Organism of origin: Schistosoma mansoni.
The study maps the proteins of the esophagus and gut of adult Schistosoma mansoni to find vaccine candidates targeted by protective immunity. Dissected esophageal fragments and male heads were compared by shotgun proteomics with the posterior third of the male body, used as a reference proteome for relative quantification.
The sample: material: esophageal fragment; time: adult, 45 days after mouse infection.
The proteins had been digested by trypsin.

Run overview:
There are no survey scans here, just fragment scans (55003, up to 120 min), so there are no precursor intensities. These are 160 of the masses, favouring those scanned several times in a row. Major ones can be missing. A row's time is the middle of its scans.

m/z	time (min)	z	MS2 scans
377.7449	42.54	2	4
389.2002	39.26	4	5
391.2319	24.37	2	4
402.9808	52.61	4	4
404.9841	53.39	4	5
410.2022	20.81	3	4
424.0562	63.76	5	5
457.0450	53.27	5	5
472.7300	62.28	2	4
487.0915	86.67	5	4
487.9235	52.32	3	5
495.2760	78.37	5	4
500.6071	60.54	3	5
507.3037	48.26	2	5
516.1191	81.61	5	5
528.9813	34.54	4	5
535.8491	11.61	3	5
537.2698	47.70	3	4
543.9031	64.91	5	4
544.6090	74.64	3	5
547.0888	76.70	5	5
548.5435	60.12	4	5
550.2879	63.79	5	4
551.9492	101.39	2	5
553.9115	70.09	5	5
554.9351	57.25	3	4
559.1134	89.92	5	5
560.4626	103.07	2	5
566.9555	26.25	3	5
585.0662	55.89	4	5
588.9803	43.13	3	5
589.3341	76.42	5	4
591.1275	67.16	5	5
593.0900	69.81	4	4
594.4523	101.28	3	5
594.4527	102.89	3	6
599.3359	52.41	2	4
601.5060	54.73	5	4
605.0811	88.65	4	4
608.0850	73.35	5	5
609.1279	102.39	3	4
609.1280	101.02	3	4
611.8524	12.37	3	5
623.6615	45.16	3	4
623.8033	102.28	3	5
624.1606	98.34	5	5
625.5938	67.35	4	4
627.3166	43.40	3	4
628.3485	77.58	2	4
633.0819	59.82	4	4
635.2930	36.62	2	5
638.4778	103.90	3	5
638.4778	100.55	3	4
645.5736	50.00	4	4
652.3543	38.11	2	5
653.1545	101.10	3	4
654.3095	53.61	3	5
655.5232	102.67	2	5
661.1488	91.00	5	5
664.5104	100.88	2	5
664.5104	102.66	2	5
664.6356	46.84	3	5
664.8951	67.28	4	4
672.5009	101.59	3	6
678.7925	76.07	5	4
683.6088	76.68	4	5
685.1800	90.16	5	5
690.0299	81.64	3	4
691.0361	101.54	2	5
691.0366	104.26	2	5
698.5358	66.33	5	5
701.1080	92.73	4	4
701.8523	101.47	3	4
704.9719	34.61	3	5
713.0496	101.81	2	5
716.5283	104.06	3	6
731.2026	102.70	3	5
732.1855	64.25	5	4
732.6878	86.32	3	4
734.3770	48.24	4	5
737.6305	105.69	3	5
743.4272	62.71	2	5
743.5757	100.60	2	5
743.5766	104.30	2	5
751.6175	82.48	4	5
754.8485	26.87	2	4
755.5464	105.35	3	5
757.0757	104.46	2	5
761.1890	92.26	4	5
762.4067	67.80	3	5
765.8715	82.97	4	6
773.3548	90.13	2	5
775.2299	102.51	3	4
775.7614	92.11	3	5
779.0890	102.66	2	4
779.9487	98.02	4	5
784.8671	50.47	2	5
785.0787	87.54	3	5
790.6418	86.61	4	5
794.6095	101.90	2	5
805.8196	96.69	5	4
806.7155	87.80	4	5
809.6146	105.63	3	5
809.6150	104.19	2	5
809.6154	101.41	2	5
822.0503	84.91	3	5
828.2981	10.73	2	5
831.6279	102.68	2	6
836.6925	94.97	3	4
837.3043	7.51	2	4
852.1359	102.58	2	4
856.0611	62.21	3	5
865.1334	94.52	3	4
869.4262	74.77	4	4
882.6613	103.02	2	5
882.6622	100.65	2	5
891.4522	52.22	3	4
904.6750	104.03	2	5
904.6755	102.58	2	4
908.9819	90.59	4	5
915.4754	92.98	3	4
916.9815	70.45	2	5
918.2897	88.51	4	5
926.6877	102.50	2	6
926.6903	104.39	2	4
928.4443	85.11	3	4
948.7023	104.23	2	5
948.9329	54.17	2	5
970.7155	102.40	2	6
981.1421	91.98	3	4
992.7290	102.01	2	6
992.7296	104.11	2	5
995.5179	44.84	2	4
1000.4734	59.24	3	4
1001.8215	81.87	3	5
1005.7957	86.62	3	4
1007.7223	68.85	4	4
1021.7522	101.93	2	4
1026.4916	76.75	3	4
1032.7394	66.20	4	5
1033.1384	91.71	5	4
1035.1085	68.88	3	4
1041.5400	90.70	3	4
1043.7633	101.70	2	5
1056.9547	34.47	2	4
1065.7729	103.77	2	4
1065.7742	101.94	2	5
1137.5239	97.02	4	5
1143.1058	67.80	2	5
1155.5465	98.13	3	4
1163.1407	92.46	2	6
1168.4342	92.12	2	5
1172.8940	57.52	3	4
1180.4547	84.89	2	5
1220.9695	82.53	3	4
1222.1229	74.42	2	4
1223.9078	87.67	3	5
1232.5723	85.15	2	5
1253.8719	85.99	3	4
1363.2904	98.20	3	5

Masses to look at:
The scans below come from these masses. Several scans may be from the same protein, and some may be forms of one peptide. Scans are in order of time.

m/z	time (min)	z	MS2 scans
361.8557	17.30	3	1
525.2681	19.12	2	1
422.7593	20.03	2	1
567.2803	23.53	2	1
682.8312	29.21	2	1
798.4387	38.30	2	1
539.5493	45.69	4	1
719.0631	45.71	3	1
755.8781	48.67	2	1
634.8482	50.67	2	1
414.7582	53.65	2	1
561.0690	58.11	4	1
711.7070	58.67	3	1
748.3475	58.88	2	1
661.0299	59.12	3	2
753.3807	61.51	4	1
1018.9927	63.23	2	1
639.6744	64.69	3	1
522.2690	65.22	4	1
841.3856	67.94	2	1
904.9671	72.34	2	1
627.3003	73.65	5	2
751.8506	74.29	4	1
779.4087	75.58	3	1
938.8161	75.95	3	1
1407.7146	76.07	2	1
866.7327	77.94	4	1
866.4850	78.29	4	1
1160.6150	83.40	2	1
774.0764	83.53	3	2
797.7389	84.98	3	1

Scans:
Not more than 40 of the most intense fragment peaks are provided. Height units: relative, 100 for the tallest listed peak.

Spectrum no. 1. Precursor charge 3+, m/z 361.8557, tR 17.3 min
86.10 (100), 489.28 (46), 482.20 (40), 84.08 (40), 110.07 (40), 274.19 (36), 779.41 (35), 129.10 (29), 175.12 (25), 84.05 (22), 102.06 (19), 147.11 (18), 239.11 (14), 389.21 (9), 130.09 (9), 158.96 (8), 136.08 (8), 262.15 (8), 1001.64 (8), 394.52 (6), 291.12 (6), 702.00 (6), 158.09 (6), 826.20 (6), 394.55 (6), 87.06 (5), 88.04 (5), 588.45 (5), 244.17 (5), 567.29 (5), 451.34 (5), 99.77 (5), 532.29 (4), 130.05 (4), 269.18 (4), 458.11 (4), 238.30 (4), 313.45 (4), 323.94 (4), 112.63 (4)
Likeliest peptide: HTNEIVQSR
Confidence in the match: 0.98
Source protein: Putative f1 (G4V672)
Ion assignments: Imm-E-H2O = 84.05; Imm-L/I = 86.10; Imm-N = 87.06; Imm-E = 102.06; Imm-H = 110.07; y1-NH3 = 158.09; y1 = 175.12; b2 = 239.11; y2 = 262.15; b4 = 482.20; y4 = 489.28

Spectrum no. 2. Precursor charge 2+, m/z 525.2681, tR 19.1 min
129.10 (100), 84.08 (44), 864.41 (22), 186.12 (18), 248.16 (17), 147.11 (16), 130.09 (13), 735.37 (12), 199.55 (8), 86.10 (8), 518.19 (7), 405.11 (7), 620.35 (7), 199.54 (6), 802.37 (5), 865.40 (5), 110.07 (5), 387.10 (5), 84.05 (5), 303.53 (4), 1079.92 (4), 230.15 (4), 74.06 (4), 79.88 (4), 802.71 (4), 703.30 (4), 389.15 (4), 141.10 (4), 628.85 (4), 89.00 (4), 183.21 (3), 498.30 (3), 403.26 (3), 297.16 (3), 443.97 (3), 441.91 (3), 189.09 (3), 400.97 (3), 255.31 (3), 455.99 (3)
Likeliest peptide: GKEDC[Carbamidomethyl]LVTK
Confidence in the match: 0.99
Source protein: rRNA 2'-O-methyltransferase fibrillarin (A0A3Q0KF71)
Ion assignments: Imm-T = 74.06; Imm-E-H2O = 84.05; Imm-K-NH3 = 84.08; Imm-L/I = 86.10; y1-H2O = 129.10; y1-NH3 = 130.09; y1 = 147.11; b2 = 186.12; y2-H2O = 230.15; y2 = 248.16; b3-H2O = 297.16; int(EDC[Carbamidomethyl]-H2O) = 387.10; int(DC[Carbamidomethyl]L) = 389.15; int(EDC[Carbamidomethyl]) = 405.11; int(EDC[Carbamidomethyl]L) = 518.19; y5 = 620.35; b6 = 703.30; y6 = 735.37; b7 = 802.37; y7 = 864.41

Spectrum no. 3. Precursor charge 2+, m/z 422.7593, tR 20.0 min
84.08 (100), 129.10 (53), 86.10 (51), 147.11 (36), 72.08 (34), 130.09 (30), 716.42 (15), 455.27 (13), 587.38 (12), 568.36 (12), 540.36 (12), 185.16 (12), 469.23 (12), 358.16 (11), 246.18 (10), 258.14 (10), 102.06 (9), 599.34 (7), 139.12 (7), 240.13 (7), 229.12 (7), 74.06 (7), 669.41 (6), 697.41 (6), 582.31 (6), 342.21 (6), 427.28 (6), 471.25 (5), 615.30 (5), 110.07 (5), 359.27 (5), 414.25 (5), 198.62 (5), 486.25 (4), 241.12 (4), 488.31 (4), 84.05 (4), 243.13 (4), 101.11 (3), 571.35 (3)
Likeliest peptide: KEVEIVK
Confidence in the match: 0.99
Source protein: Major vault protein (A0A5K4F4G0)
Ion assignments: Imm-V = 72.08; Imm-E-H2O = 84.05; Imm-K-NH3 = 84.08; Imm-L/I = 86.10; a1 = 101.11; Imm-E = 102.06; y1-H2O = 129.10; y1-NH3 = 130.09; y1 = 147.11; int(EV) = 229.12; b2-H2O = 240.13; b2-NH3 = 241.12; int(EI) = 243.13; y2 = 246.18; b2 = 258.14; int(EVE) = 358.16; y3 = 359.27; p-NH3²⁺ = 414.25; b4-NH3 = 469.23; int(EVEI) = 471.25; b4 = 486.25; y4 = 488.31; a5 = 571.35; b5-NH3 = 582.31; y5 = 587.38; b5 = 599.34; y6 = 716.42

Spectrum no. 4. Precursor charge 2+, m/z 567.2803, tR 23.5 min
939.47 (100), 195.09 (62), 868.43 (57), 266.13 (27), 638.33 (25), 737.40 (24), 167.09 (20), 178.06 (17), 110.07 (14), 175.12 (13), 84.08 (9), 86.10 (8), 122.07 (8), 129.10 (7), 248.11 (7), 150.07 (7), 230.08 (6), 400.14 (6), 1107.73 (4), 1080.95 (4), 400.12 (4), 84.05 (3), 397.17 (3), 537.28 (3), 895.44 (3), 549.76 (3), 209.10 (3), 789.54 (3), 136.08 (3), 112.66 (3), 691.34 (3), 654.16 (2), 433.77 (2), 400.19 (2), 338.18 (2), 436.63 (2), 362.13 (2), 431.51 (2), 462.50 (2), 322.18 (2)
Likeliest peptide: GHAMVTAQYR
Confidence in the match: 0.99
Source protein: rRNA 2'-O-methyltransferase fibrillarin (A0A3Q0KF71)
Ion assignments: Imm-Q-NH3 = 84.05; Imm-H = 110.07; Imm-Y = 136.08; a2 = 167.09; y1 = 175.12; b2 = 195.09; int(HA) = 209.10; b3-H2O = 248.11; b3 = 266.13; y2 = 338.18; b4 = 397.17; y4 = 537.28; y5 = 638.33; y6 = 737.40; y7 = 868.43; y8 = 939.47

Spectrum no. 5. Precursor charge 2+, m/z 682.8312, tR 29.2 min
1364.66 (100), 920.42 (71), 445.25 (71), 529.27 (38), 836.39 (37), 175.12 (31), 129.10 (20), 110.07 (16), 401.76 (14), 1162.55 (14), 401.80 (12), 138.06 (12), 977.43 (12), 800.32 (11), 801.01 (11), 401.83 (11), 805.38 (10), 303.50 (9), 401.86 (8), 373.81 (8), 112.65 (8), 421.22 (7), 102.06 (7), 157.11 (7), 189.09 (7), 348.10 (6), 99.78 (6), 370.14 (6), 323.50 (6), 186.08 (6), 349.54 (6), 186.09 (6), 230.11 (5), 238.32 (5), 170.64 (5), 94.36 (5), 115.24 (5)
Likeliest peptide: RAVSDFEDGNVR
Confidence in the match: 0.90
Source protein: Major vault protein (A0A5K4F4G0)
Ion assignments: Imm-E = 102.06; y1-H2O = 157.11; y1 = 175.12; y4 = 445.25; b5 = 529.27; b7 = 805.38; y7 = 836.39; b8 = 920.42; b9 = 977.43; p = 1364.66

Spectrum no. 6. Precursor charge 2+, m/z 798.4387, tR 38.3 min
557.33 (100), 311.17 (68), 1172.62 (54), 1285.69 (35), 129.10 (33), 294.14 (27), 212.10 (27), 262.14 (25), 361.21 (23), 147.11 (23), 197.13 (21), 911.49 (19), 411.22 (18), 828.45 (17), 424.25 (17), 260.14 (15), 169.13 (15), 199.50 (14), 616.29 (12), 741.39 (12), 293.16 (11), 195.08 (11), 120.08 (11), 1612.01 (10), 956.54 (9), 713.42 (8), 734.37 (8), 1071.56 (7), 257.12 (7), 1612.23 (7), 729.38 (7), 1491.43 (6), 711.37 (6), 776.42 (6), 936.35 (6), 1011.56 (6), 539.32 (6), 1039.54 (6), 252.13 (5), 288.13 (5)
Likeliest peptide: NPVITDKDGVPVVDK
Confidence in the match: 0.99
Source protein: Major vault protein (A0A5K4F4G0)
Ion assignments: y1-H2O = 129.10; y1 = 147.11; int(PV-CO) = 169.13; b2-NH3 = 195.08; int(PV) = 197.13; b2 = 212.10; y2 = 262.14; b3-H2O = 293.16; b3-NH3 = 294.14; b3 = 311.17; y3 = 361.21; int(PVVD) = 411.22; b4 = 424.25; y5-H2O = 539.32; y5 = 557.33; y7 = 713.42; y8 = 828.45; y9 = 956.54; b10 = 1039.54; y10 = 1071.56; y11 = 1172.62; y12 = 1285.69

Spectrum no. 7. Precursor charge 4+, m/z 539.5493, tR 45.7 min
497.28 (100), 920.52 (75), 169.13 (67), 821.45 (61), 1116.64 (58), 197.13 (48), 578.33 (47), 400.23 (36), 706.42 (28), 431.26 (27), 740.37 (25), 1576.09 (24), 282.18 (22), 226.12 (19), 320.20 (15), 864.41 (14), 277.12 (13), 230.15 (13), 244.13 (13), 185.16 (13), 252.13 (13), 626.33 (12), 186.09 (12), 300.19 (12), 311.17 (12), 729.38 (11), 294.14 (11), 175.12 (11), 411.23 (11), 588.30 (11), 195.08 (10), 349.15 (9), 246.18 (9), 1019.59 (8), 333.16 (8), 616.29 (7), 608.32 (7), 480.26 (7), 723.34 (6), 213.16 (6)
Against scan 6, the neutral mass is about 559.31 Da heavier. Shared peaks include scan 6's b3. Moved by the same mass: that scan's y1 to 706.42 (y6 here), y2 to 821.45 (y7 here), y3 to 920.52 (y8 here), y5 to 1116.64 (y10 here).
Likeliest peptide: NPVITDKDGVPVVDKFGQVK
Confidence in the match: 0.90
Source protein: Major vault protein (A0A5K4F4G0)
Ion assignments: b2-NH3 = 195.08; y2 = 246.18; b3-NH3 = 294.14; b3 = 311.17; int(FGQ) = 333.16; y7²⁺ = 411.23; y4 = 431.26; y5 = 578.33; y6 = 706.42; y7 = 821.45; y8 = 920.52; y9 = 1019.59; y10 = 1116.64
Likely co-fragmented peptide: VSLVYGQMNEPPGAR (3+), giving y1 = 175.12; b3 = 300.19; y4 = 400.23; y5 = 497.28; y6 = 626.33; y7 = 740.37

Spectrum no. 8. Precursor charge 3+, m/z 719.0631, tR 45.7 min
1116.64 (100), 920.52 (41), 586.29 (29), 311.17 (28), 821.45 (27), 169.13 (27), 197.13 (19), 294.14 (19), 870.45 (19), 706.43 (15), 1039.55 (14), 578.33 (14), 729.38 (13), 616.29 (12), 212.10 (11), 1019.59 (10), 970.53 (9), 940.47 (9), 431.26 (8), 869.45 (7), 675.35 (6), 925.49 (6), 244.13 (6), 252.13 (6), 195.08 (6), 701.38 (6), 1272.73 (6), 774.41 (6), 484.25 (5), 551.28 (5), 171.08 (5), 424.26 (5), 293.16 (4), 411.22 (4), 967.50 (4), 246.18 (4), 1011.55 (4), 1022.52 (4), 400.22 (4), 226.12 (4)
Same neutral mass as scan 7, at another charge and at about the same time. The peaks in common include that scan's y2, y4, y5, y6, y7, y8, y9 and y10.
Likeliest peptide: NPVITDKDGVPVVDKFGQVK
Confidence in the match: 0.99
Source protein: Major vault protein (A0A5K4F4G0)
Ion assignments: int(PV-CO) = 169.13; b2-NH3 = 195.08; int(PV) = 197.13; b2 = 212.10; int(DK) = 244.13; y2 = 246.18; b3-H2O = 293.16; b3-NH3 = 294.14; b3 = 311.17; int(KDGV) = 400.22; int(PVVD) = 411.22; b4 = 424.26; y4 = 431.26; y5 = 578.33; y6 = 706.43; y7 = 821.45; y8 = 920.52; b9 = 940.47; a10 = 1011.55; y9 = 1019.59; b10-NH3 = 1022.52; b10 = 1039.55; y10 = 1116.64; y12 = 1272.73

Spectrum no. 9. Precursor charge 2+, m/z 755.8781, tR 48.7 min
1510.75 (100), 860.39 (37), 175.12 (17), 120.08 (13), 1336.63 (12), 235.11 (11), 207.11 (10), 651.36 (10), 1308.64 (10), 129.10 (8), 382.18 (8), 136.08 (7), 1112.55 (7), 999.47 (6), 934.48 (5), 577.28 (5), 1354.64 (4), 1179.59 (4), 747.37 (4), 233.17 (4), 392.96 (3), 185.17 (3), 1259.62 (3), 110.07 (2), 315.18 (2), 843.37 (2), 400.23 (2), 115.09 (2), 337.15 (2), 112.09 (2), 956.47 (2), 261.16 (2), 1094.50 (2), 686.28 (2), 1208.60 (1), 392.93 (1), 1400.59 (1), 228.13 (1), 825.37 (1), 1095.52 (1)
Likeliest peptide: SFFLRPGEC[Carbamidomethyl]LER
Confidence in the match: 0.99
Source protein: Major vault protein (A0A5K4F4G0)
Ion assignments: Imm-R-NH3 = 112.09; Imm-F = 120.08; y1 = 175.12; a2 = 207.11; int(FL-CO) = 233.17; b2 = 235.11; int(FL) = 261.16; b3 = 382.18; y4 = 577.28; b5 = 651.36; int(PGEC[Carbamidomethyl]LE) = 686.28; p-NH3²⁺ = 747.37; y7-NH3 = 843.37; y7 = 860.39; b8 = 934.48; y8-NH3 = 999.47; b9 = 1094.50; y9-NH3 = 1112.55; y10-NH3 = 1259.62; a11 = 1308.64; b11 = 1336.63; p = 1510.75

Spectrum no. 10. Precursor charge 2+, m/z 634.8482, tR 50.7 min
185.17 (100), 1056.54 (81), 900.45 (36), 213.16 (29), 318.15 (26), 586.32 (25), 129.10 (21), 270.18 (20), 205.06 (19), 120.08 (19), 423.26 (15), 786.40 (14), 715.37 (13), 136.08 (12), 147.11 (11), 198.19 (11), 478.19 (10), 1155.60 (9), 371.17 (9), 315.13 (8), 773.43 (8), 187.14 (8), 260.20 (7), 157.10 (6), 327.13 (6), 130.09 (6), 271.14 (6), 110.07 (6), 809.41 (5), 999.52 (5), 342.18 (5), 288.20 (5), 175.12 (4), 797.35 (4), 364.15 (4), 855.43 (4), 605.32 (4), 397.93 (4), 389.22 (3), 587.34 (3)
Likeliest peptide: IVGVNAEYYLK
Confidence in the match: 0.99
Source protein: rRNA 2'-O-methyltransferase fibrillarin (A0A3Q0KF71)
Ion assignments: y1-H2O = 129.10; y1-NH3 = 130.09; Imm-Y = 136.08; y1 = 147.11; int(VG) = 157.10; a2 = 185.17; b2 = 213.16; y2 = 260.20; b3 = 270.18; int(GVN) = 271.14; int(NAE) = 315.13; int(YY) = 327.13; int(GVNA) = 342.18; int(AEY) = 364.15; y3 = 423.26; int(NAEY) = 478.19; y4 = 586.32; y5 = 715.37; y6 = 786.40; y7 = 900.45; y8 = 999.52; y9 = 1056.54; y10 = 1155.60

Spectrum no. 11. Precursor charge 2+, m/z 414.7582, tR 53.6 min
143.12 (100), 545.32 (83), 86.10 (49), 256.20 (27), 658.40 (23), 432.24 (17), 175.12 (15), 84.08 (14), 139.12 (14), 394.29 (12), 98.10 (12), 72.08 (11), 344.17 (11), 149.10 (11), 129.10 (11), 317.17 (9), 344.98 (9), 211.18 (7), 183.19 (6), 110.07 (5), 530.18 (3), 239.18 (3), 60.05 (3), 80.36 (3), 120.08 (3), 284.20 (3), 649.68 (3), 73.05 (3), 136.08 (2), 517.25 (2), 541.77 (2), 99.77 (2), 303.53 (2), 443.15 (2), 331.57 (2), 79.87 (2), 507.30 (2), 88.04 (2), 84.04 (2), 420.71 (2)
Likeliest peptide: no peptide assigned

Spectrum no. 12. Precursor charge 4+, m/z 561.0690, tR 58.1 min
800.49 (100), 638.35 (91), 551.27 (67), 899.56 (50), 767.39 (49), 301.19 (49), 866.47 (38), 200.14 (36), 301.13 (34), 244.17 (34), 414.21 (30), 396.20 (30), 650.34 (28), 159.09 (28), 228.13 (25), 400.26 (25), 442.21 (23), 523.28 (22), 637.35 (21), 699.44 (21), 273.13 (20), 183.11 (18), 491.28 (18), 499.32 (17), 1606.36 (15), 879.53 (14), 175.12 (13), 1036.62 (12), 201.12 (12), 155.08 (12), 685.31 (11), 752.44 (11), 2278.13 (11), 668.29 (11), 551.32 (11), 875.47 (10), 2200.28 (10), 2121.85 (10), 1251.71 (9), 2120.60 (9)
Likeliest peptide: HYIHVLNLNTHVTSLVVGPK
Confidence in the match: 0.99
Source protein: Major vault protein (A0A5K4F4G0)
Ion assignments: int(GP) = 155.08; int(VT-H2O) = 183.11; int(VT) = 201.12; y2 = 244.17; a2 = 273.13; b2 = 301.13; y3 = 301.19; b3-H2O = 396.20; y4 = 400.26; b3 = 414.21; y5 = 499.32; a4 = 523.28; b4 = 551.27; b5 = 650.34; y7 = 699.44; y8 = 800.49; y9 = 899.56; y10 = 1036.62; y12 = 1251.71
Likely co-fragmented peptide: NIQAEEMVEFSSGLK (3+), giving b2 = 228.13; y5 = 491.28; y6 = 638.35; b6 = 685.31; y7 = 767.39

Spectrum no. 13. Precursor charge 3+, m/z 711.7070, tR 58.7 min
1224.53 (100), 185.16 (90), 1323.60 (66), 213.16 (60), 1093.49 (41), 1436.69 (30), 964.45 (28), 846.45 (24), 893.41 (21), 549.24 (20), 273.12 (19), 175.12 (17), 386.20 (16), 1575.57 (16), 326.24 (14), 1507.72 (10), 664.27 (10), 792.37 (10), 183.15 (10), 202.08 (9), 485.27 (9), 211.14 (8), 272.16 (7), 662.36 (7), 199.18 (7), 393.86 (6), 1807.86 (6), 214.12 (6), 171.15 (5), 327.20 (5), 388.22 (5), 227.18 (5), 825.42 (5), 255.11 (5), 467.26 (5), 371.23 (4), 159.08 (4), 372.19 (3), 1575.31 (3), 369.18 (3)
Likeliest peptide: VILVNSALVMEATKDC[Carbamidomethyl]VDR
Confidence in the match: 0.99
Source protein: Major vault protein (A0A5K4F4G0)
Ion assignments: int(SA) = 159.08; y1 = 175.12; a2 = 185.16; int(IL-CO) = 199.18; int(NS) = 202.08; b2 = 213.16; int(VN) = 214.12; int(IL) = 227.18; int(SAL) = 272.16; y2-NH3 = 273.12; b3 = 326.24; int(LVN) = 327.20; int(SALV) = 371.23; y3-NH3 = 372.19; int(NSAL) = 386.20; y4 = 549.24; y5 = 664.27; y6 = 792.37; y7 = 893.41; y8 = 964.45; y9 = 1093.49; y10 = 1224.53; y11 = 1323.60; y12 = 1436.69; y13 = 1507.72; y16 = 1807.86

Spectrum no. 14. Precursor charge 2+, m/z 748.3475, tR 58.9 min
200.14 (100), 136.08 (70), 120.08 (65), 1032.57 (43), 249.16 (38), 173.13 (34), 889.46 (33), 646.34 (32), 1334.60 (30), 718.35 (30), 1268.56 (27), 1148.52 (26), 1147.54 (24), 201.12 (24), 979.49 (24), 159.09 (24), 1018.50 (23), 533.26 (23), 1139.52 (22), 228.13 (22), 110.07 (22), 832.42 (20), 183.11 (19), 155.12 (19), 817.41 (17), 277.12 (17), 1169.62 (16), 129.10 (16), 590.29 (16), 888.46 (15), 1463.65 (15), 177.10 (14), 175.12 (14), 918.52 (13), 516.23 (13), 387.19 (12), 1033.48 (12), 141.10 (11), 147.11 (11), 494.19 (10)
Likeliest peptide: NIEC[Carbamidomethyl]FWLQEEK
Confidence in the match: 0.99
Source protein: Molybdopterin synthase sulfur carrier subunit (A0A5K4F8J9)
Ion assignments: Imm-F = 120.08; y1-H2O = 129.10; y1 = 147.11; Imm-W = 159.09; a2 = 200.14; b2 = 228.13; y3-H2O = 387.19; int(C[Carbamidomethyl]FW) = 494.19; y4-NH3 = 516.23; y4 = 533.26; y5 = 646.34; y6 = 832.42; y7 = 979.49; y8 = 1139.52; y9 = 1268.56

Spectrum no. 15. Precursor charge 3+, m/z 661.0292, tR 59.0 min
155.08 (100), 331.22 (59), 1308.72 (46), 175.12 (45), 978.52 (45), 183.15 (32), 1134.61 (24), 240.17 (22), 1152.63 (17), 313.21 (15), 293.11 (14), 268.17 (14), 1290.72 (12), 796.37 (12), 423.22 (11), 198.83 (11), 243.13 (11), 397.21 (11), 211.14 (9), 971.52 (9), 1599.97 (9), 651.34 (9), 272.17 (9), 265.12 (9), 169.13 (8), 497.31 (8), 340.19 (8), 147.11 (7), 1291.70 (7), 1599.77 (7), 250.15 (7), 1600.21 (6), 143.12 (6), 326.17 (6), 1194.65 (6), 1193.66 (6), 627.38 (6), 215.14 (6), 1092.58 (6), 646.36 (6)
Likeliest peptide: GPIEYIPPVEVEVIDRR
Confidence in the match: 0.90
Source protein: Major vault protein (A0A5K4F4G0)
Ion assignments: b2 = 155.08; y1 = 175.12; int(PI-CO) = 183.15; int(PI) = 211.14; int(IE-CO) = 215.14; a3 = 240.17; int(IE) = 243.13; b3-H2O = 250.15; int(EY-CO) = 265.12; b3 = 268.17; int(EY) = 293.11; y2-H2O = 313.21; int(PVE) = 326.17; y2 = 331.22; int(PIE) = 340.19; b4 = 397.21; int(PPVE) = 423.22; y11-NH3²⁺ = 646.36; int(PPVEVE) = 651.34; y10-H2O = 1193.66; y11-H2O = 1290.72; y11-NH3 = 1291.70; y11 = 1308.72

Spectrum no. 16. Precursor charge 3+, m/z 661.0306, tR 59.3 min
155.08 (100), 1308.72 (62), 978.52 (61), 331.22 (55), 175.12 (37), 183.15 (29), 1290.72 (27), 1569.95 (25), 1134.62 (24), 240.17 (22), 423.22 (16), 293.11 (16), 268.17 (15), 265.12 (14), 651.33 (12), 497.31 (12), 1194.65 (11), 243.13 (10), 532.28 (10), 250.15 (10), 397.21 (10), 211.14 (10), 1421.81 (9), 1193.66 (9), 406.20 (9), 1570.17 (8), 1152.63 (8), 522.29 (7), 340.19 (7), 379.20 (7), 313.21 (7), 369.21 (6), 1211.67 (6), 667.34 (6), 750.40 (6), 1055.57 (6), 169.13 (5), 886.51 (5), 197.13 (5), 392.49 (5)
Same precursor as scan 15 and at about the same time. Shared peaks include that scan's b2, b3, b4, y1, y2 and y11.
Likeliest peptide: GPIEYIPPVEVEVIDRR
Confidence in the match: 0.99
Source protein: Major vault protein (A0A5K4F4G0)
Ion assignments: b2 = 155.08; int(PV-CO) = 169.13; y1 = 175.12; int(PI-CO) = 183.15; int(PV) = 197.13; int(PI) = 211.14; a3 = 240.17; int(IE) = 243.13; b3-H2O = 250.15; int(EY-CO) = 265.12; b3 = 268.17; int(EY) = 293.11; y2-H2O = 313.21; y2 = 331.22; int(PIE) = 340.19; a4 = 369.21; b4-H2O = 379.20; b4 = 397.21; int(IEY) = 406.20; int(PPVE) = 423.22; int(PPVEV) = 522.29; int(PPVEVE) = 651.33; y7 = 886.51; y10-H2O = 1193.66; y10-H2O+i = 1194.65; y10 = 1211.67; y11-H2O = 1290.72; y11 = 1308.72; y12 = 1421.81

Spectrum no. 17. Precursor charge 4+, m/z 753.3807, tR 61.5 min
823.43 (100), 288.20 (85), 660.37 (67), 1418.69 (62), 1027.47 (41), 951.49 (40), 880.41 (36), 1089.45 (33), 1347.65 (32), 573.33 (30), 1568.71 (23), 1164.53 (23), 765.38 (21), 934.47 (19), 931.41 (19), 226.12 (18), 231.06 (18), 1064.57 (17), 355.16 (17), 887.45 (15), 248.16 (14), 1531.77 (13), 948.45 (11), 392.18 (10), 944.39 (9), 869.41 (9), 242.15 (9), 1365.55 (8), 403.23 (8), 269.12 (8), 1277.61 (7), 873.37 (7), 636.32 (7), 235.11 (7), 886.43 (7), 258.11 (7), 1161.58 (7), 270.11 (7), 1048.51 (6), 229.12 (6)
Likeliest peptide: ISIEHTHETLGEALQGTELQYSGIDIR
Confidence in the match: 0.90
Source protein: Transmembrane 9 superfamily member (A0A5K4F5T6)
Ion assignments: int(ID) = 229.12; int(LQ) = 242.15; int(GEA) = 258.11; y2 = 288.20; y3 = 403.23; y5 = 573.33; y6 = 660.37; y7 = 823.43; y8-NH3 = 934.47; y8 = 951.49; b9 = 1048.51; y9 = 1064.57; b10 = 1161.58; b12 = 1347.65; b13 = 1418.69; b14 = 1531.77

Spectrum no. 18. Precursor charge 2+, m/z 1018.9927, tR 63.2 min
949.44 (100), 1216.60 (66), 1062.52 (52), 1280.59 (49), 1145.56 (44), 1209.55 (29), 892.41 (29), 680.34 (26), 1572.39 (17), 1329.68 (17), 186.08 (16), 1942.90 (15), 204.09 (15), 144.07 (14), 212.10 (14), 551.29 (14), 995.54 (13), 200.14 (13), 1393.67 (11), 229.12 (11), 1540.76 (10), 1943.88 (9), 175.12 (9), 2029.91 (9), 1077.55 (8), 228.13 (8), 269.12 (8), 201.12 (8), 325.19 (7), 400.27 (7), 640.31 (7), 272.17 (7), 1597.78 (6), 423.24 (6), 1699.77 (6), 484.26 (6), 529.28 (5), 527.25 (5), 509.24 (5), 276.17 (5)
Likeliest peptide: VEFGPNLAM[Oxidation]LGPDEQFTR
Confidence in the match: 0.99
Source protein: Major vault protein (A0A5K4F4G0)
Ion assignments: y1 = 175.12; int(NL-CO) = 200.14; a2 = 201.12; int(PN) = 212.10; int(NL) = 228.13; b2 = 229.12; int(GPN) = 269.12; y2 = 276.17; int(PNL) = 325.19; y3 = 423.24; y4 = 551.29; y5 = 680.34; y7 = 892.41; y8 = 949.44; y9 = 1062.52; b11 = 1145.56; y10 = 1209.55; y11-CH4SO = 1216.60; y11 = 1280.59; y12-CH4SO = 1329.68; y12 = 1393.67

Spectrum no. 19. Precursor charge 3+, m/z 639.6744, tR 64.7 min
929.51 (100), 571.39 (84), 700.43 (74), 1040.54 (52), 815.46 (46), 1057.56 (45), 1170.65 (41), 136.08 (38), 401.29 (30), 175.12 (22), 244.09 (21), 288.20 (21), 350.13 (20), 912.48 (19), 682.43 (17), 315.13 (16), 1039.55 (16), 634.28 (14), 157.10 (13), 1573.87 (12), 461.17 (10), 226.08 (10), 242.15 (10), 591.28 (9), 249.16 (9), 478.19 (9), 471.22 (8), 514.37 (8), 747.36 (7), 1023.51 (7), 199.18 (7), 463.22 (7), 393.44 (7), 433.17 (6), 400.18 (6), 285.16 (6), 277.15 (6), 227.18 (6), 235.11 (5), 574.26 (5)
Likeliest peptide: GVQDAYILQNDEGLILR
Confidence in the match: 0.99
Source protein: Major vault protein (A0A5K4F4G0)
Ion assignments: Imm-Y = 136.08; b2 = 157.10; y1 = 175.12; int(IL-CO) = 199.18; int(IL) = 227.18; int(AY) = 235.11; int(LQ) = 242.15; int(QD) = 244.09; int(YI-CO) = 249.16; int(YI) = 277.15; b3 = 285.16; y2 = 288.20; int(QDA) = 315.13; int(DAY) = 350.13; b4 = 400.18; y3 = 401.29; int(DAYI) = 463.22; b5 = 471.22; int(QDAY) = 478.19; y4 = 514.37; y5 = 571.39; b6 = 634.28; y6-H2O = 682.43; y6 = 700.43; b7 = 747.36; y7 = 815.46; y8-NH3 = 912.48; y8 = 929.51; y9-H2O = 1039.55; y9-NH3 = 1040.54; y9 = 1057.56; y10 = 1170.65

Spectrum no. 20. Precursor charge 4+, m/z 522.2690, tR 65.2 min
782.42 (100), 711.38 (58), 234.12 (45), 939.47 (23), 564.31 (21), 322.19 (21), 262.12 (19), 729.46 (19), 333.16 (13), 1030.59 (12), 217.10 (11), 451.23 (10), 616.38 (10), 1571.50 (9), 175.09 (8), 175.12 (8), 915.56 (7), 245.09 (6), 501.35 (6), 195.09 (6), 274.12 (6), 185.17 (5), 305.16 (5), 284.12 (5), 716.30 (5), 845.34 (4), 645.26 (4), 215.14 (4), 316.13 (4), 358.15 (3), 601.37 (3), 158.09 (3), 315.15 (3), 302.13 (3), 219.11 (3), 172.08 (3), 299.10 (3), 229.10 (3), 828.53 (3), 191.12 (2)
Likeliest peptide: unknown
Part of the spectrum fits: GHYTEGAELVDSVLDVVRK (4+), giving b2 = 195.09; b3 = 358.15; y4 = 501.35; y5 = 616.38; b6 = 645.26; b7 = 716.30; y6 = 729.46; y7 = 828.53; b8 = 845.34; y8 = 915.56; y9 = 1030.59

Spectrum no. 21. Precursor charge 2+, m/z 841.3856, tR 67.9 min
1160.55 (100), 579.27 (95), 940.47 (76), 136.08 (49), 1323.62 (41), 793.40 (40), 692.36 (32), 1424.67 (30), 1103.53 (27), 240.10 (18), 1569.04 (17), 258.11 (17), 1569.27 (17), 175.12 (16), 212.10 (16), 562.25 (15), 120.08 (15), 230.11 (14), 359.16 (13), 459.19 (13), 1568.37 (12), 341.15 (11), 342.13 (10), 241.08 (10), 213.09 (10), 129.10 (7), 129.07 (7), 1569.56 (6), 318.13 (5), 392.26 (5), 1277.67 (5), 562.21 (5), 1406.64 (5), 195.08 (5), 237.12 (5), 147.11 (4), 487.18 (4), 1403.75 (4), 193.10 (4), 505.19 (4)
Likeliest peptide: QETYGYFTLPFC[Carbamidomethyl]R
Confidence in the match: 0.99
Source protein: Transmembrane 9 superfamily member (A0A5K4F5T6)
Ion assignments: Imm-F = 120.08; Imm-Y = 136.08; y1 = 175.12; a2 = 230.11; b2-H2O = 240.10; b2-NH3 = 241.08; b2 = 258.11; y2-NH3 = 318.13; b3-H2O = 341.15; b3-NH3 = 342.13; b3 = 359.16; b4-NH3 = 505.19; b5-NH3 = 562.21; y4-NH3 = 562.25; y4 = 579.27; y5 = 692.36; y6 = 793.40; y7 = 940.47; y8 = 1103.53; y9 = 1160.55; y10 = 1323.62; y11 = 1424.67

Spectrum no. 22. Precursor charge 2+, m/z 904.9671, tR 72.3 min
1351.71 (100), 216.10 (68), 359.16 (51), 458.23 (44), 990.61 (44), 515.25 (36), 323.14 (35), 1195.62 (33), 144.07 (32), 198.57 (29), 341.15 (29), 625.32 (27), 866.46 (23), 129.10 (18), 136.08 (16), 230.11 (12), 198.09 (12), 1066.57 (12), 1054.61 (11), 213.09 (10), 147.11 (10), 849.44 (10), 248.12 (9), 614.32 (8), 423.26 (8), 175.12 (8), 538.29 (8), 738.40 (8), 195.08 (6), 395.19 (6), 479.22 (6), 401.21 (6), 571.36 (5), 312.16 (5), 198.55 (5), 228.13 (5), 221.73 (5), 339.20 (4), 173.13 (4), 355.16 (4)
Likeliest peptide: [Acetyl]-TSQVGVETVQLSDYLK
Confidence in the match: 0.99
Source protein: Desmoplakin SH3 domain-containing protein (A0A5K4F354)
Ion assignments: y1-H2O = 129.10; Imm-Y = 136.08; b1 = 144.07; y1 = 147.11; int(SQ-H2O) = 198.09; b2-H2O = 213.09; int(SQ) = 216.10; int(QV) = 228.13; b3-H2O = 341.15; b3 = 359.16; y3 = 423.26; b4 = 458.23; int(LSDY) = 479.22; b5 = 515.25; y4 = 538.29; b6 = 614.32; y5 = 625.32; y6 = 738.40; y7-NH3 = 849.44; y7 = 866.46; y9 = 1066.57; y10 = 1195.62; y12 = 1351.71

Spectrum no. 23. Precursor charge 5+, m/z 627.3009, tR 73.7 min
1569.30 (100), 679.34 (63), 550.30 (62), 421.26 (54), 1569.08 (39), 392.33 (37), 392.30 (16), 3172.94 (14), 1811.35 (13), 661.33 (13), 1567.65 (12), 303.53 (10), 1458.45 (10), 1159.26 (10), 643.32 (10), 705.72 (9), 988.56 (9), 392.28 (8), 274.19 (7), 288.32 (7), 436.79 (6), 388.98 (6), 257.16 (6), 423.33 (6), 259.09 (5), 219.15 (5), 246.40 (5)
Likeliest peptide: KAGEEWLITHEDAEYHIC[Carbamidomethyl]SALEEFVR
Confidence in the match: 0.60
Source protein: Major vault protein (A0A5K4F4G0), if the peptide is right
Ion assignments: b3 = 257.16; y2 = 274.19; y3 = 421.26; y4 = 550.30; y5-H2O = 661.33; y5 = 679.34

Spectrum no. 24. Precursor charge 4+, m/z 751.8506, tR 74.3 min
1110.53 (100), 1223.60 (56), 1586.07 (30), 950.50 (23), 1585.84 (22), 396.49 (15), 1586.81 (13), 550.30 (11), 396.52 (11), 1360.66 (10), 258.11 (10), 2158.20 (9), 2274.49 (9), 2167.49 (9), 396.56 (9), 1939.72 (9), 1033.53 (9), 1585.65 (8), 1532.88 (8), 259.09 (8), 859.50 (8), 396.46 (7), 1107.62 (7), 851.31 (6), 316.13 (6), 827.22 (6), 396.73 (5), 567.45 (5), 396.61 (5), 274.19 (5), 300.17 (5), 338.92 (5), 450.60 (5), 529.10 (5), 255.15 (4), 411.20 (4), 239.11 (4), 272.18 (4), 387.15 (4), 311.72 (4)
Likeliest peptide: AGEEWLITHEDAEYHIC[Carbamidomethyl]SALEEFVR
Confidence in the match: 0.90
Source protein: Major vault protein (A0A5K4F4G0)
Ion assignments: int(TH) = 239.11; b3 = 258.11; int(EE) = 259.09; int(WL-CO) = 272.18; y2 = 274.19; int(WL) = 300.17; int(EW) = 316.13; b4 = 387.15; y4 = 550.30; y8 = 950.50; y9 = 1110.53; y10 = 1223.60; y11 = 1360.66

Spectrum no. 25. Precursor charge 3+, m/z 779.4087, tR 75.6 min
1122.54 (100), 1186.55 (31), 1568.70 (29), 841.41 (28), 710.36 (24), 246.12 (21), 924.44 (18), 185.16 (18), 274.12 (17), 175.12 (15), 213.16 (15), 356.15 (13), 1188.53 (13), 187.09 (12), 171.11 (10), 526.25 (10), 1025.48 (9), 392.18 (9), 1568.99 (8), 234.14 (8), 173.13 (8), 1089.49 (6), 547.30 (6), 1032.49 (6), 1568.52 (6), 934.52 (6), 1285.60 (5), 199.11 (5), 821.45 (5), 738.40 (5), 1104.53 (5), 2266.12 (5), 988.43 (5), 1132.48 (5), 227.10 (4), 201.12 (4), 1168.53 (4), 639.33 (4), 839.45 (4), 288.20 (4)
Likeliest peptide: IVLGPEELTVVPTM[Oxidation]MYC[Carbamidomethyl]VIR
Confidence in the match: 0.95
Source protein: Major vault protein (A0A5K4F4G0)
Ion assignments: y1 = 175.12; a2 = 185.16; b2 = 213.16; y2 = 288.20; int(PEE) = 356.15; y4 = 547.30; y5 = 710.36; b7 = 738.40; y6 = 841.41; y7-CH4SO = 924.44; b9-H2O = 934.52; y7 = 988.43; y8 = 1089.49; y9-CH4SO = 1122.54; y9-H2O = 1168.53; y9 = 1186.55; y10 = 1285.60

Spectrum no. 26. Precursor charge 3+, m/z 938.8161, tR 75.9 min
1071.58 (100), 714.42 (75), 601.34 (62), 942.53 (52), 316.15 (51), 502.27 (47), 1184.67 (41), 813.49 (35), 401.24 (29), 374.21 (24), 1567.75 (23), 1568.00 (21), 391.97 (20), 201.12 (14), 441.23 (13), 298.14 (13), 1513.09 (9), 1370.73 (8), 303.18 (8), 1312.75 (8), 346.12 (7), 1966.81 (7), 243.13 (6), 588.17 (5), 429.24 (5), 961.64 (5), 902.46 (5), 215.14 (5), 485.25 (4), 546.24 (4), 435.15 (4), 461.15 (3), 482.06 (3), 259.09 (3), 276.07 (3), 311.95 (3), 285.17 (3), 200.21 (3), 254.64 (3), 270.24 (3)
Likeliest peptide: ISDIPTLESTIDC[Carbamidomethyl]GQIEEVIVQAQR
Confidence in the match: 0.99
Source protein: Putative f1 (G4V672)
Ion assignments: b2 = 201.12; int(TL) = 215.14; int(LE) = 243.13; int(EE) = 259.09; int(DC[Carbamidomethyl]) = 276.07; b3-H2O = 298.14; y2 = 303.18; b3 = 316.15; int(C[Carbamidomethyl]GQ) = 346.12; y3 = 374.21; a4 = 401.24; b4 = 429.24; int(PTLE) = 441.23; int(DC[Carbamidomethyl]GQ) = 461.15; y4-NH3 = 485.25; y4 = 502.27; y5 = 601.34; y6 = 714.42; y7 = 813.49; y8 = 942.53; y9 = 1071.58; y10 = 1184.67

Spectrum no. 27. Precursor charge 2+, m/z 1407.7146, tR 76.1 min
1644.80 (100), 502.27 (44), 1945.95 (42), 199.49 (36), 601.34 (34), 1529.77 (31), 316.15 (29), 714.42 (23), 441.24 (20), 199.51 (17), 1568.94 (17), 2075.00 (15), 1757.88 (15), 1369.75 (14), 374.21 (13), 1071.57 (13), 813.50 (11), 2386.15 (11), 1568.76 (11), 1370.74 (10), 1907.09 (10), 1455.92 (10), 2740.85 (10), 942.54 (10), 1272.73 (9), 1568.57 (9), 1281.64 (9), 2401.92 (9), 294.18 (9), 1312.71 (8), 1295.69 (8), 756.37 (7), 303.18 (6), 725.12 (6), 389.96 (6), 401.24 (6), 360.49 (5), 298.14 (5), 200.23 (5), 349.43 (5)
The same neutral mass as scan 26, at another charge and at about the same time. Shared peaks include that scan's y2, y3, y4, y5, y6, y7, y8 and y9.
Likeliest peptide: ISDIPTLESTIDC[Carbamidomethyl]GQIEEVIVQAQR
Confidence in the match: 0.99
Source protein: Putative f1 (G4V672)
Ion assignments: b3-H2O = 298.14; y2 = 303.18; b3 = 316.15; y3 = 374.21; int(PTLE) = 441.24; y4 = 502.27; y5 = 601.34; y6 = 714.42; y13-H2O²⁺ = 756.37; y7 = 813.50; y8 = 942.54; y9 = 1071.57; y11-NH3 = 1295.69; y11 = 1312.71; y12 = 1369.75; y13 = 1529.77; y14 = 1644.80; y15 = 1757.88; y17 = 1945.95; y18 = 2075.00; y21 = 2386.15

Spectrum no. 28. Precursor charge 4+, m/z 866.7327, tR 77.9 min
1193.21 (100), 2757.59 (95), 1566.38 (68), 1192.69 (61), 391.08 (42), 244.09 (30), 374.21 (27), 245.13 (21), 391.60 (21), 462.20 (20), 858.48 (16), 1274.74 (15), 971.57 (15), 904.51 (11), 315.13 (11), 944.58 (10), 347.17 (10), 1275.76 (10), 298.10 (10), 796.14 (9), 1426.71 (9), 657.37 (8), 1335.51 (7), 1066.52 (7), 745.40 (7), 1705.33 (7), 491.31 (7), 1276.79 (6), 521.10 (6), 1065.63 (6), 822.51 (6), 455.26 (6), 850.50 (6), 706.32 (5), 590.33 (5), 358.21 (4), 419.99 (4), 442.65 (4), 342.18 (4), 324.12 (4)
Likeliest peptide: unknown

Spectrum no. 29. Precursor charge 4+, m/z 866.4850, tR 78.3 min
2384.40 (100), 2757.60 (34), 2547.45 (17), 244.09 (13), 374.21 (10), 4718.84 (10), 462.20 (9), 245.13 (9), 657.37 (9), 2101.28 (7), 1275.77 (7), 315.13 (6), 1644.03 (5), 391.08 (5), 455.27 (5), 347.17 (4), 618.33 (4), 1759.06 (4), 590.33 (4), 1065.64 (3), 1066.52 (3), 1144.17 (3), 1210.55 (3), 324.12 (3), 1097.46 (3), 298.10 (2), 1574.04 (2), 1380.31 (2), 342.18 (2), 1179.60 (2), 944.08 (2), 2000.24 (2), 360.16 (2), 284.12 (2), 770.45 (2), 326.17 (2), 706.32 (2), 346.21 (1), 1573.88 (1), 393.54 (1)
Likeliest peptide: FAQDPFPLYPGETLKDIVRPLPVVLPNSALR
Confidence in the match: 0.99
Source protein: Major vault protein (A0A5K4F4G0)
Ion assignments: int(PF) = 245.13; int(PGE) = 284.12; int(AQD) = 315.13; int(PFP) = 342.18; b3 = 347.17; int(DPF) = 360.16; int(PLY) = 374.21; int(PFPL) = 455.27; b4 = 462.20; int(PFPLY) = 618.33; y6 = 657.37; b6 = 706.32; y7 = 770.45; y17²⁺ = 944.08; y10 = 1065.64; y21²⁺ = 1144.17; y12 = 1275.77; y15 = 1644.03; y16 = 1759.06; y18 = 2000.24; y19 = 2101.28; y22 = 2384.40; y23 = 2547.45; y25 = 2757.60

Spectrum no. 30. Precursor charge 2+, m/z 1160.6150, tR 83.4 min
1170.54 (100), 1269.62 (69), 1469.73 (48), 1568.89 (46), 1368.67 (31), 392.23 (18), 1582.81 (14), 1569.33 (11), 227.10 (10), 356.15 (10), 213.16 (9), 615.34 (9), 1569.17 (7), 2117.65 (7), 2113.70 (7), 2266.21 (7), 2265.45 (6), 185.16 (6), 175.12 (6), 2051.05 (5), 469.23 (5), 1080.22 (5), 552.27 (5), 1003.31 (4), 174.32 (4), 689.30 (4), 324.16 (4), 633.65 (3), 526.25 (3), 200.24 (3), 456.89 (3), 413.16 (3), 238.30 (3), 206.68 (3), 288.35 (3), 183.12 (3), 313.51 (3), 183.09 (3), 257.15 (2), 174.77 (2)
Compared with scan 25, this peptide measures about 15.99 Da lighter. Shared peaks include that scan's b2 and y1. Shifted by that mass: that scan's y9 to 1170.54, y10 to 1269.62.
Likeliest peptide: IVLGPEELTVVPTMMYC[Carbamidomethyl]VIR
Confidence in the match: 0.90
Source protein: Major vault protein (A0A5K4F4G0)
Ion assignments: y1 = 175.12; a2 = 185.16; b2 = 213.16; int(PE) = 227.10; int(PEE) = 356.15; int(GPEE) = 413.16; int(PEEL) = 469.23; y9 = 1170.54; y10 = 1269.62; y12 = 1469.73; y13 = 1582.81

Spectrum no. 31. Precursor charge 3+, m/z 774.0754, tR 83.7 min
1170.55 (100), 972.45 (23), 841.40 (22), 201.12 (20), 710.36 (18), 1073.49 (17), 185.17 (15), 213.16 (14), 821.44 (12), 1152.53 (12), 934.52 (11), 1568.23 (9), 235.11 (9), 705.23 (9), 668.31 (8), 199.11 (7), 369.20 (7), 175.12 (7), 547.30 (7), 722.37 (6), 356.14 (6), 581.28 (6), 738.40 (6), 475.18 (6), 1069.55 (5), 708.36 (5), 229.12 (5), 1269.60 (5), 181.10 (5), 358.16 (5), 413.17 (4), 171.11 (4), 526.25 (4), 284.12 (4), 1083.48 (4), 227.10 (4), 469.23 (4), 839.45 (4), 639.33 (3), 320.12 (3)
Same neutral mass as scan 30, in a different charge state and at about the same time. The peaks in common include that scan's b2, y1 and y9.
Likeliest peptide: IVLGPEELTVVPTMMYC[Carbamidomethyl]VIR
Confidence in the match: 0.95
Source protein: Major vault protein (A0A5K4F4G0)
Ion assignments: int(LG) = 171.11; y1 = 175.12; int(PT-H2O) = 181.10; a2 = 185.17; int(PT) = 199.11; int(TV) = 201.12; b2 = 213.16; int(PE) = 227.10; int(GPE) = 284.12; int(PEE) = 356.14; int(GPEE) = 413.17; int(PEEL) = 469.23; y4 = 547.30; y5 = 710.36; b7 = 738.40; y6 = 841.40; b9-H2O = 934.52; y7 = 972.45; y8 = 1073.49; y9-H2O = 1152.53; y9 = 1170.55
Likely co-fragmented peptide: DIEFWLGEMETSLVSPDHGR (3+), giving b2 = 229.12; b3 = 358.16; y3 = 369.20; y5 = 581.28; y6 = 668.31

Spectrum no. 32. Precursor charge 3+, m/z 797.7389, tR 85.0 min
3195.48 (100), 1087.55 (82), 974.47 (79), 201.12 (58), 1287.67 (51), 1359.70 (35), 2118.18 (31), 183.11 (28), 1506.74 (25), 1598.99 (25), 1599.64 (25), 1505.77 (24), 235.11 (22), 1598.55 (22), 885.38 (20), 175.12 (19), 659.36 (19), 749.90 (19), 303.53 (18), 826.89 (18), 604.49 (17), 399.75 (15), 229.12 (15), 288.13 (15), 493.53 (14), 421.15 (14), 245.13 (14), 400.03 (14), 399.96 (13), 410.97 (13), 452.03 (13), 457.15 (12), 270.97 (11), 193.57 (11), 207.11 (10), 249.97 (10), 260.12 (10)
Likeliest peptide: EVQSQNSLFASLIDEAFSHIR
Confidence in the match: 0.90
Source protein: Mitochondrial potassium channel ATP-binding subunit (A0A5K4EGD6)
Ion assignments: y1 = 175.12; a2 = 201.12; b2 = 229.12; y5 = 659.36; y8 = 974.47; y9 = 1087.55; y11 = 1287.67; y13 = 1505.77

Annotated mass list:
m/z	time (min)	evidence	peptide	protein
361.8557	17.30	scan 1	HTNEIVQSR	Putative f1 (G4V672)
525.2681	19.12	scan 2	GKEDC[Carbamidomethyl]LVTK	rRNA 2'-O-methyltransferase fibrillarin (A0A3Q0KF71)
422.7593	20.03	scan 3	KEVEIVK	Major vault protein (A0A5K4F4G0)
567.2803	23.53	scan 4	GHAMVTAQYR	rRNA 2'-O-methyltransferase fibrillarin (A0A3Q0KF71)
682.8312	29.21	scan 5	RAVSDFEDGNVR	Major vault protein (A0A5K4F4G0)
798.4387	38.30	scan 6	NPVITDKDGVPVVDK	Major vault protein (A0A5K4F4G0)
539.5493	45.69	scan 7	NPVITDKDGVPVVDKFGQVK	Major vault protein (A0A5K4F4G0)
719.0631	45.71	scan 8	NPVITDKDGVPVVDKFGQVK	Major vault protein (A0A5K4F4G0)
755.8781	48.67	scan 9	SFFLRPGEC[Carbamidomethyl]LER	Major vault protein (A0A5K4F4G0)
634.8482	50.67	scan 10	IVGVNAEYYLK	rRNA 2'-O-methyltransferase fibrillarin (A0A3Q0KF71)
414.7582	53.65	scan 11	no label	-
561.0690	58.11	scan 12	HYIHVLNLNTHVTSLVVGPK	Major vault protein (A0A5K4F4G0)
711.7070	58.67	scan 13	VILVNSALVMEATKDC[Carbamidomethyl]VDR	Major vault protein (A0A5K4F4G0)
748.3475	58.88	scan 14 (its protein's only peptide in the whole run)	NIEC[Carbamidomethyl]FWLQEEK	Molybdopterin synthase sulfur carrier subunit (A0A5K4F8J9) (rests on one peptide)
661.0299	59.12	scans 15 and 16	GPIEYIPPVEVEVIDRR	Major vault protein (A0A5K4F4G0)
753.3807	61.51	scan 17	ISIEHTHETLGEALQGTELQYSGIDIR	Transmembrane 9 superfamily member (A0A5K4F5T6)
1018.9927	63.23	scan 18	VEFGPNLAM[Oxidation]LGPDEQFTR	Major vault protein (A0A5K4F4G0)
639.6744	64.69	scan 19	GVQDAYILQNDEGLILR	Major vault protein (A0A5K4F4G0)
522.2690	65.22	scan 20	no label	-
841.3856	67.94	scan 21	QETYGYFTLPFC[Carbamidomethyl]R	Transmembrane 9 superfamily member (A0A5K4F5T6)
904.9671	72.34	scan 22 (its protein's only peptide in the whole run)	[Acetyl]-TSQVGVETVQLSDYLK	Desmoplakin SH3 domain-containing protein (A0A5K4F354) (rests on one peptide)
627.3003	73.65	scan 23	KAGEEWLITHEDAEYHIC[Carbamidomethyl]SALEEFVR (uncertain)	Major vault protein (A0A5K4F4G0), if the peptide is right
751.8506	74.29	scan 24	AGEEWLITHEDAEYHIC[Carbamidomethyl]SALEEFVR	Major vault protein (A0A5K4F4G0)
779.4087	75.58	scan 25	IVLGPEELTVVPTM[Oxidation]MYC[Carbamidomethyl]VIR	Major vault protein (A0A5K4F4G0)
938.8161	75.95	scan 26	ISDIPTLESTIDC[Carbamidomethyl]GQIEEVIVQAQR	Putative f1 (G4V672)
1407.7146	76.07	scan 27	ISDIPTLESTIDC[Carbamidomethyl]GQIEEVIVQAQR	Putative f1 (G4V672)
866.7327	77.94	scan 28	no label	-
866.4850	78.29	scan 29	FAQDPFPLYPGETLKDIVRPLPVVLPNSALR	Major vault protein (A0A5K4F4G0)
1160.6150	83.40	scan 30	IVLGPEELTVVPTMMYC[Carbamidomethyl]VIR	Major vault protein (A0A5K4F4G0)
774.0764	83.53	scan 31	IVLGPEELTVVPTMMYC[Carbamidomethyl]VIR	Major vault protein (A0A5K4F4G0)
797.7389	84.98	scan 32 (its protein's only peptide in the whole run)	EVQSQNSLFASLIDEAFSHIR	Mitochondrial potassium channel ATP-binding subunit (A0A5K4EGD6) (rests on one peptide)

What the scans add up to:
- Scans 1, 26 and 27: 2 peptides of Putative f1 (G4V672). These scans cover residues 46-54 and 61-85 of its 115 residues.
- Scans 2, 4 and 10: 3 peptides of rRNA 2'-O-methyltransferase fibrillarin (A0A3Q0KF71). These scans cover residues 108-116, 253-263 and 313-322 of its 331 residues.
- Scans 3, 5, 6, 7, 8, 9, 12, 13, 15, 16, 18, 19, 24, 25, 29, 30 and 31: 13 peptides of Major vault protein (A0A5K4F4G0). These scans cover residues 16-35, 45-84, 94-124, 126-137, 156-162, 168-186, 246-270, 308-336, 373-389 and 489-506 of its 870 residues. Scan 23 may belong here too.
- Scans 17 and 21: 2 peptides of Transmembrane 9 superfamily member (A0A5K4F5T6). These scans cover residues 45-57 and 61-87 of its 578 residues.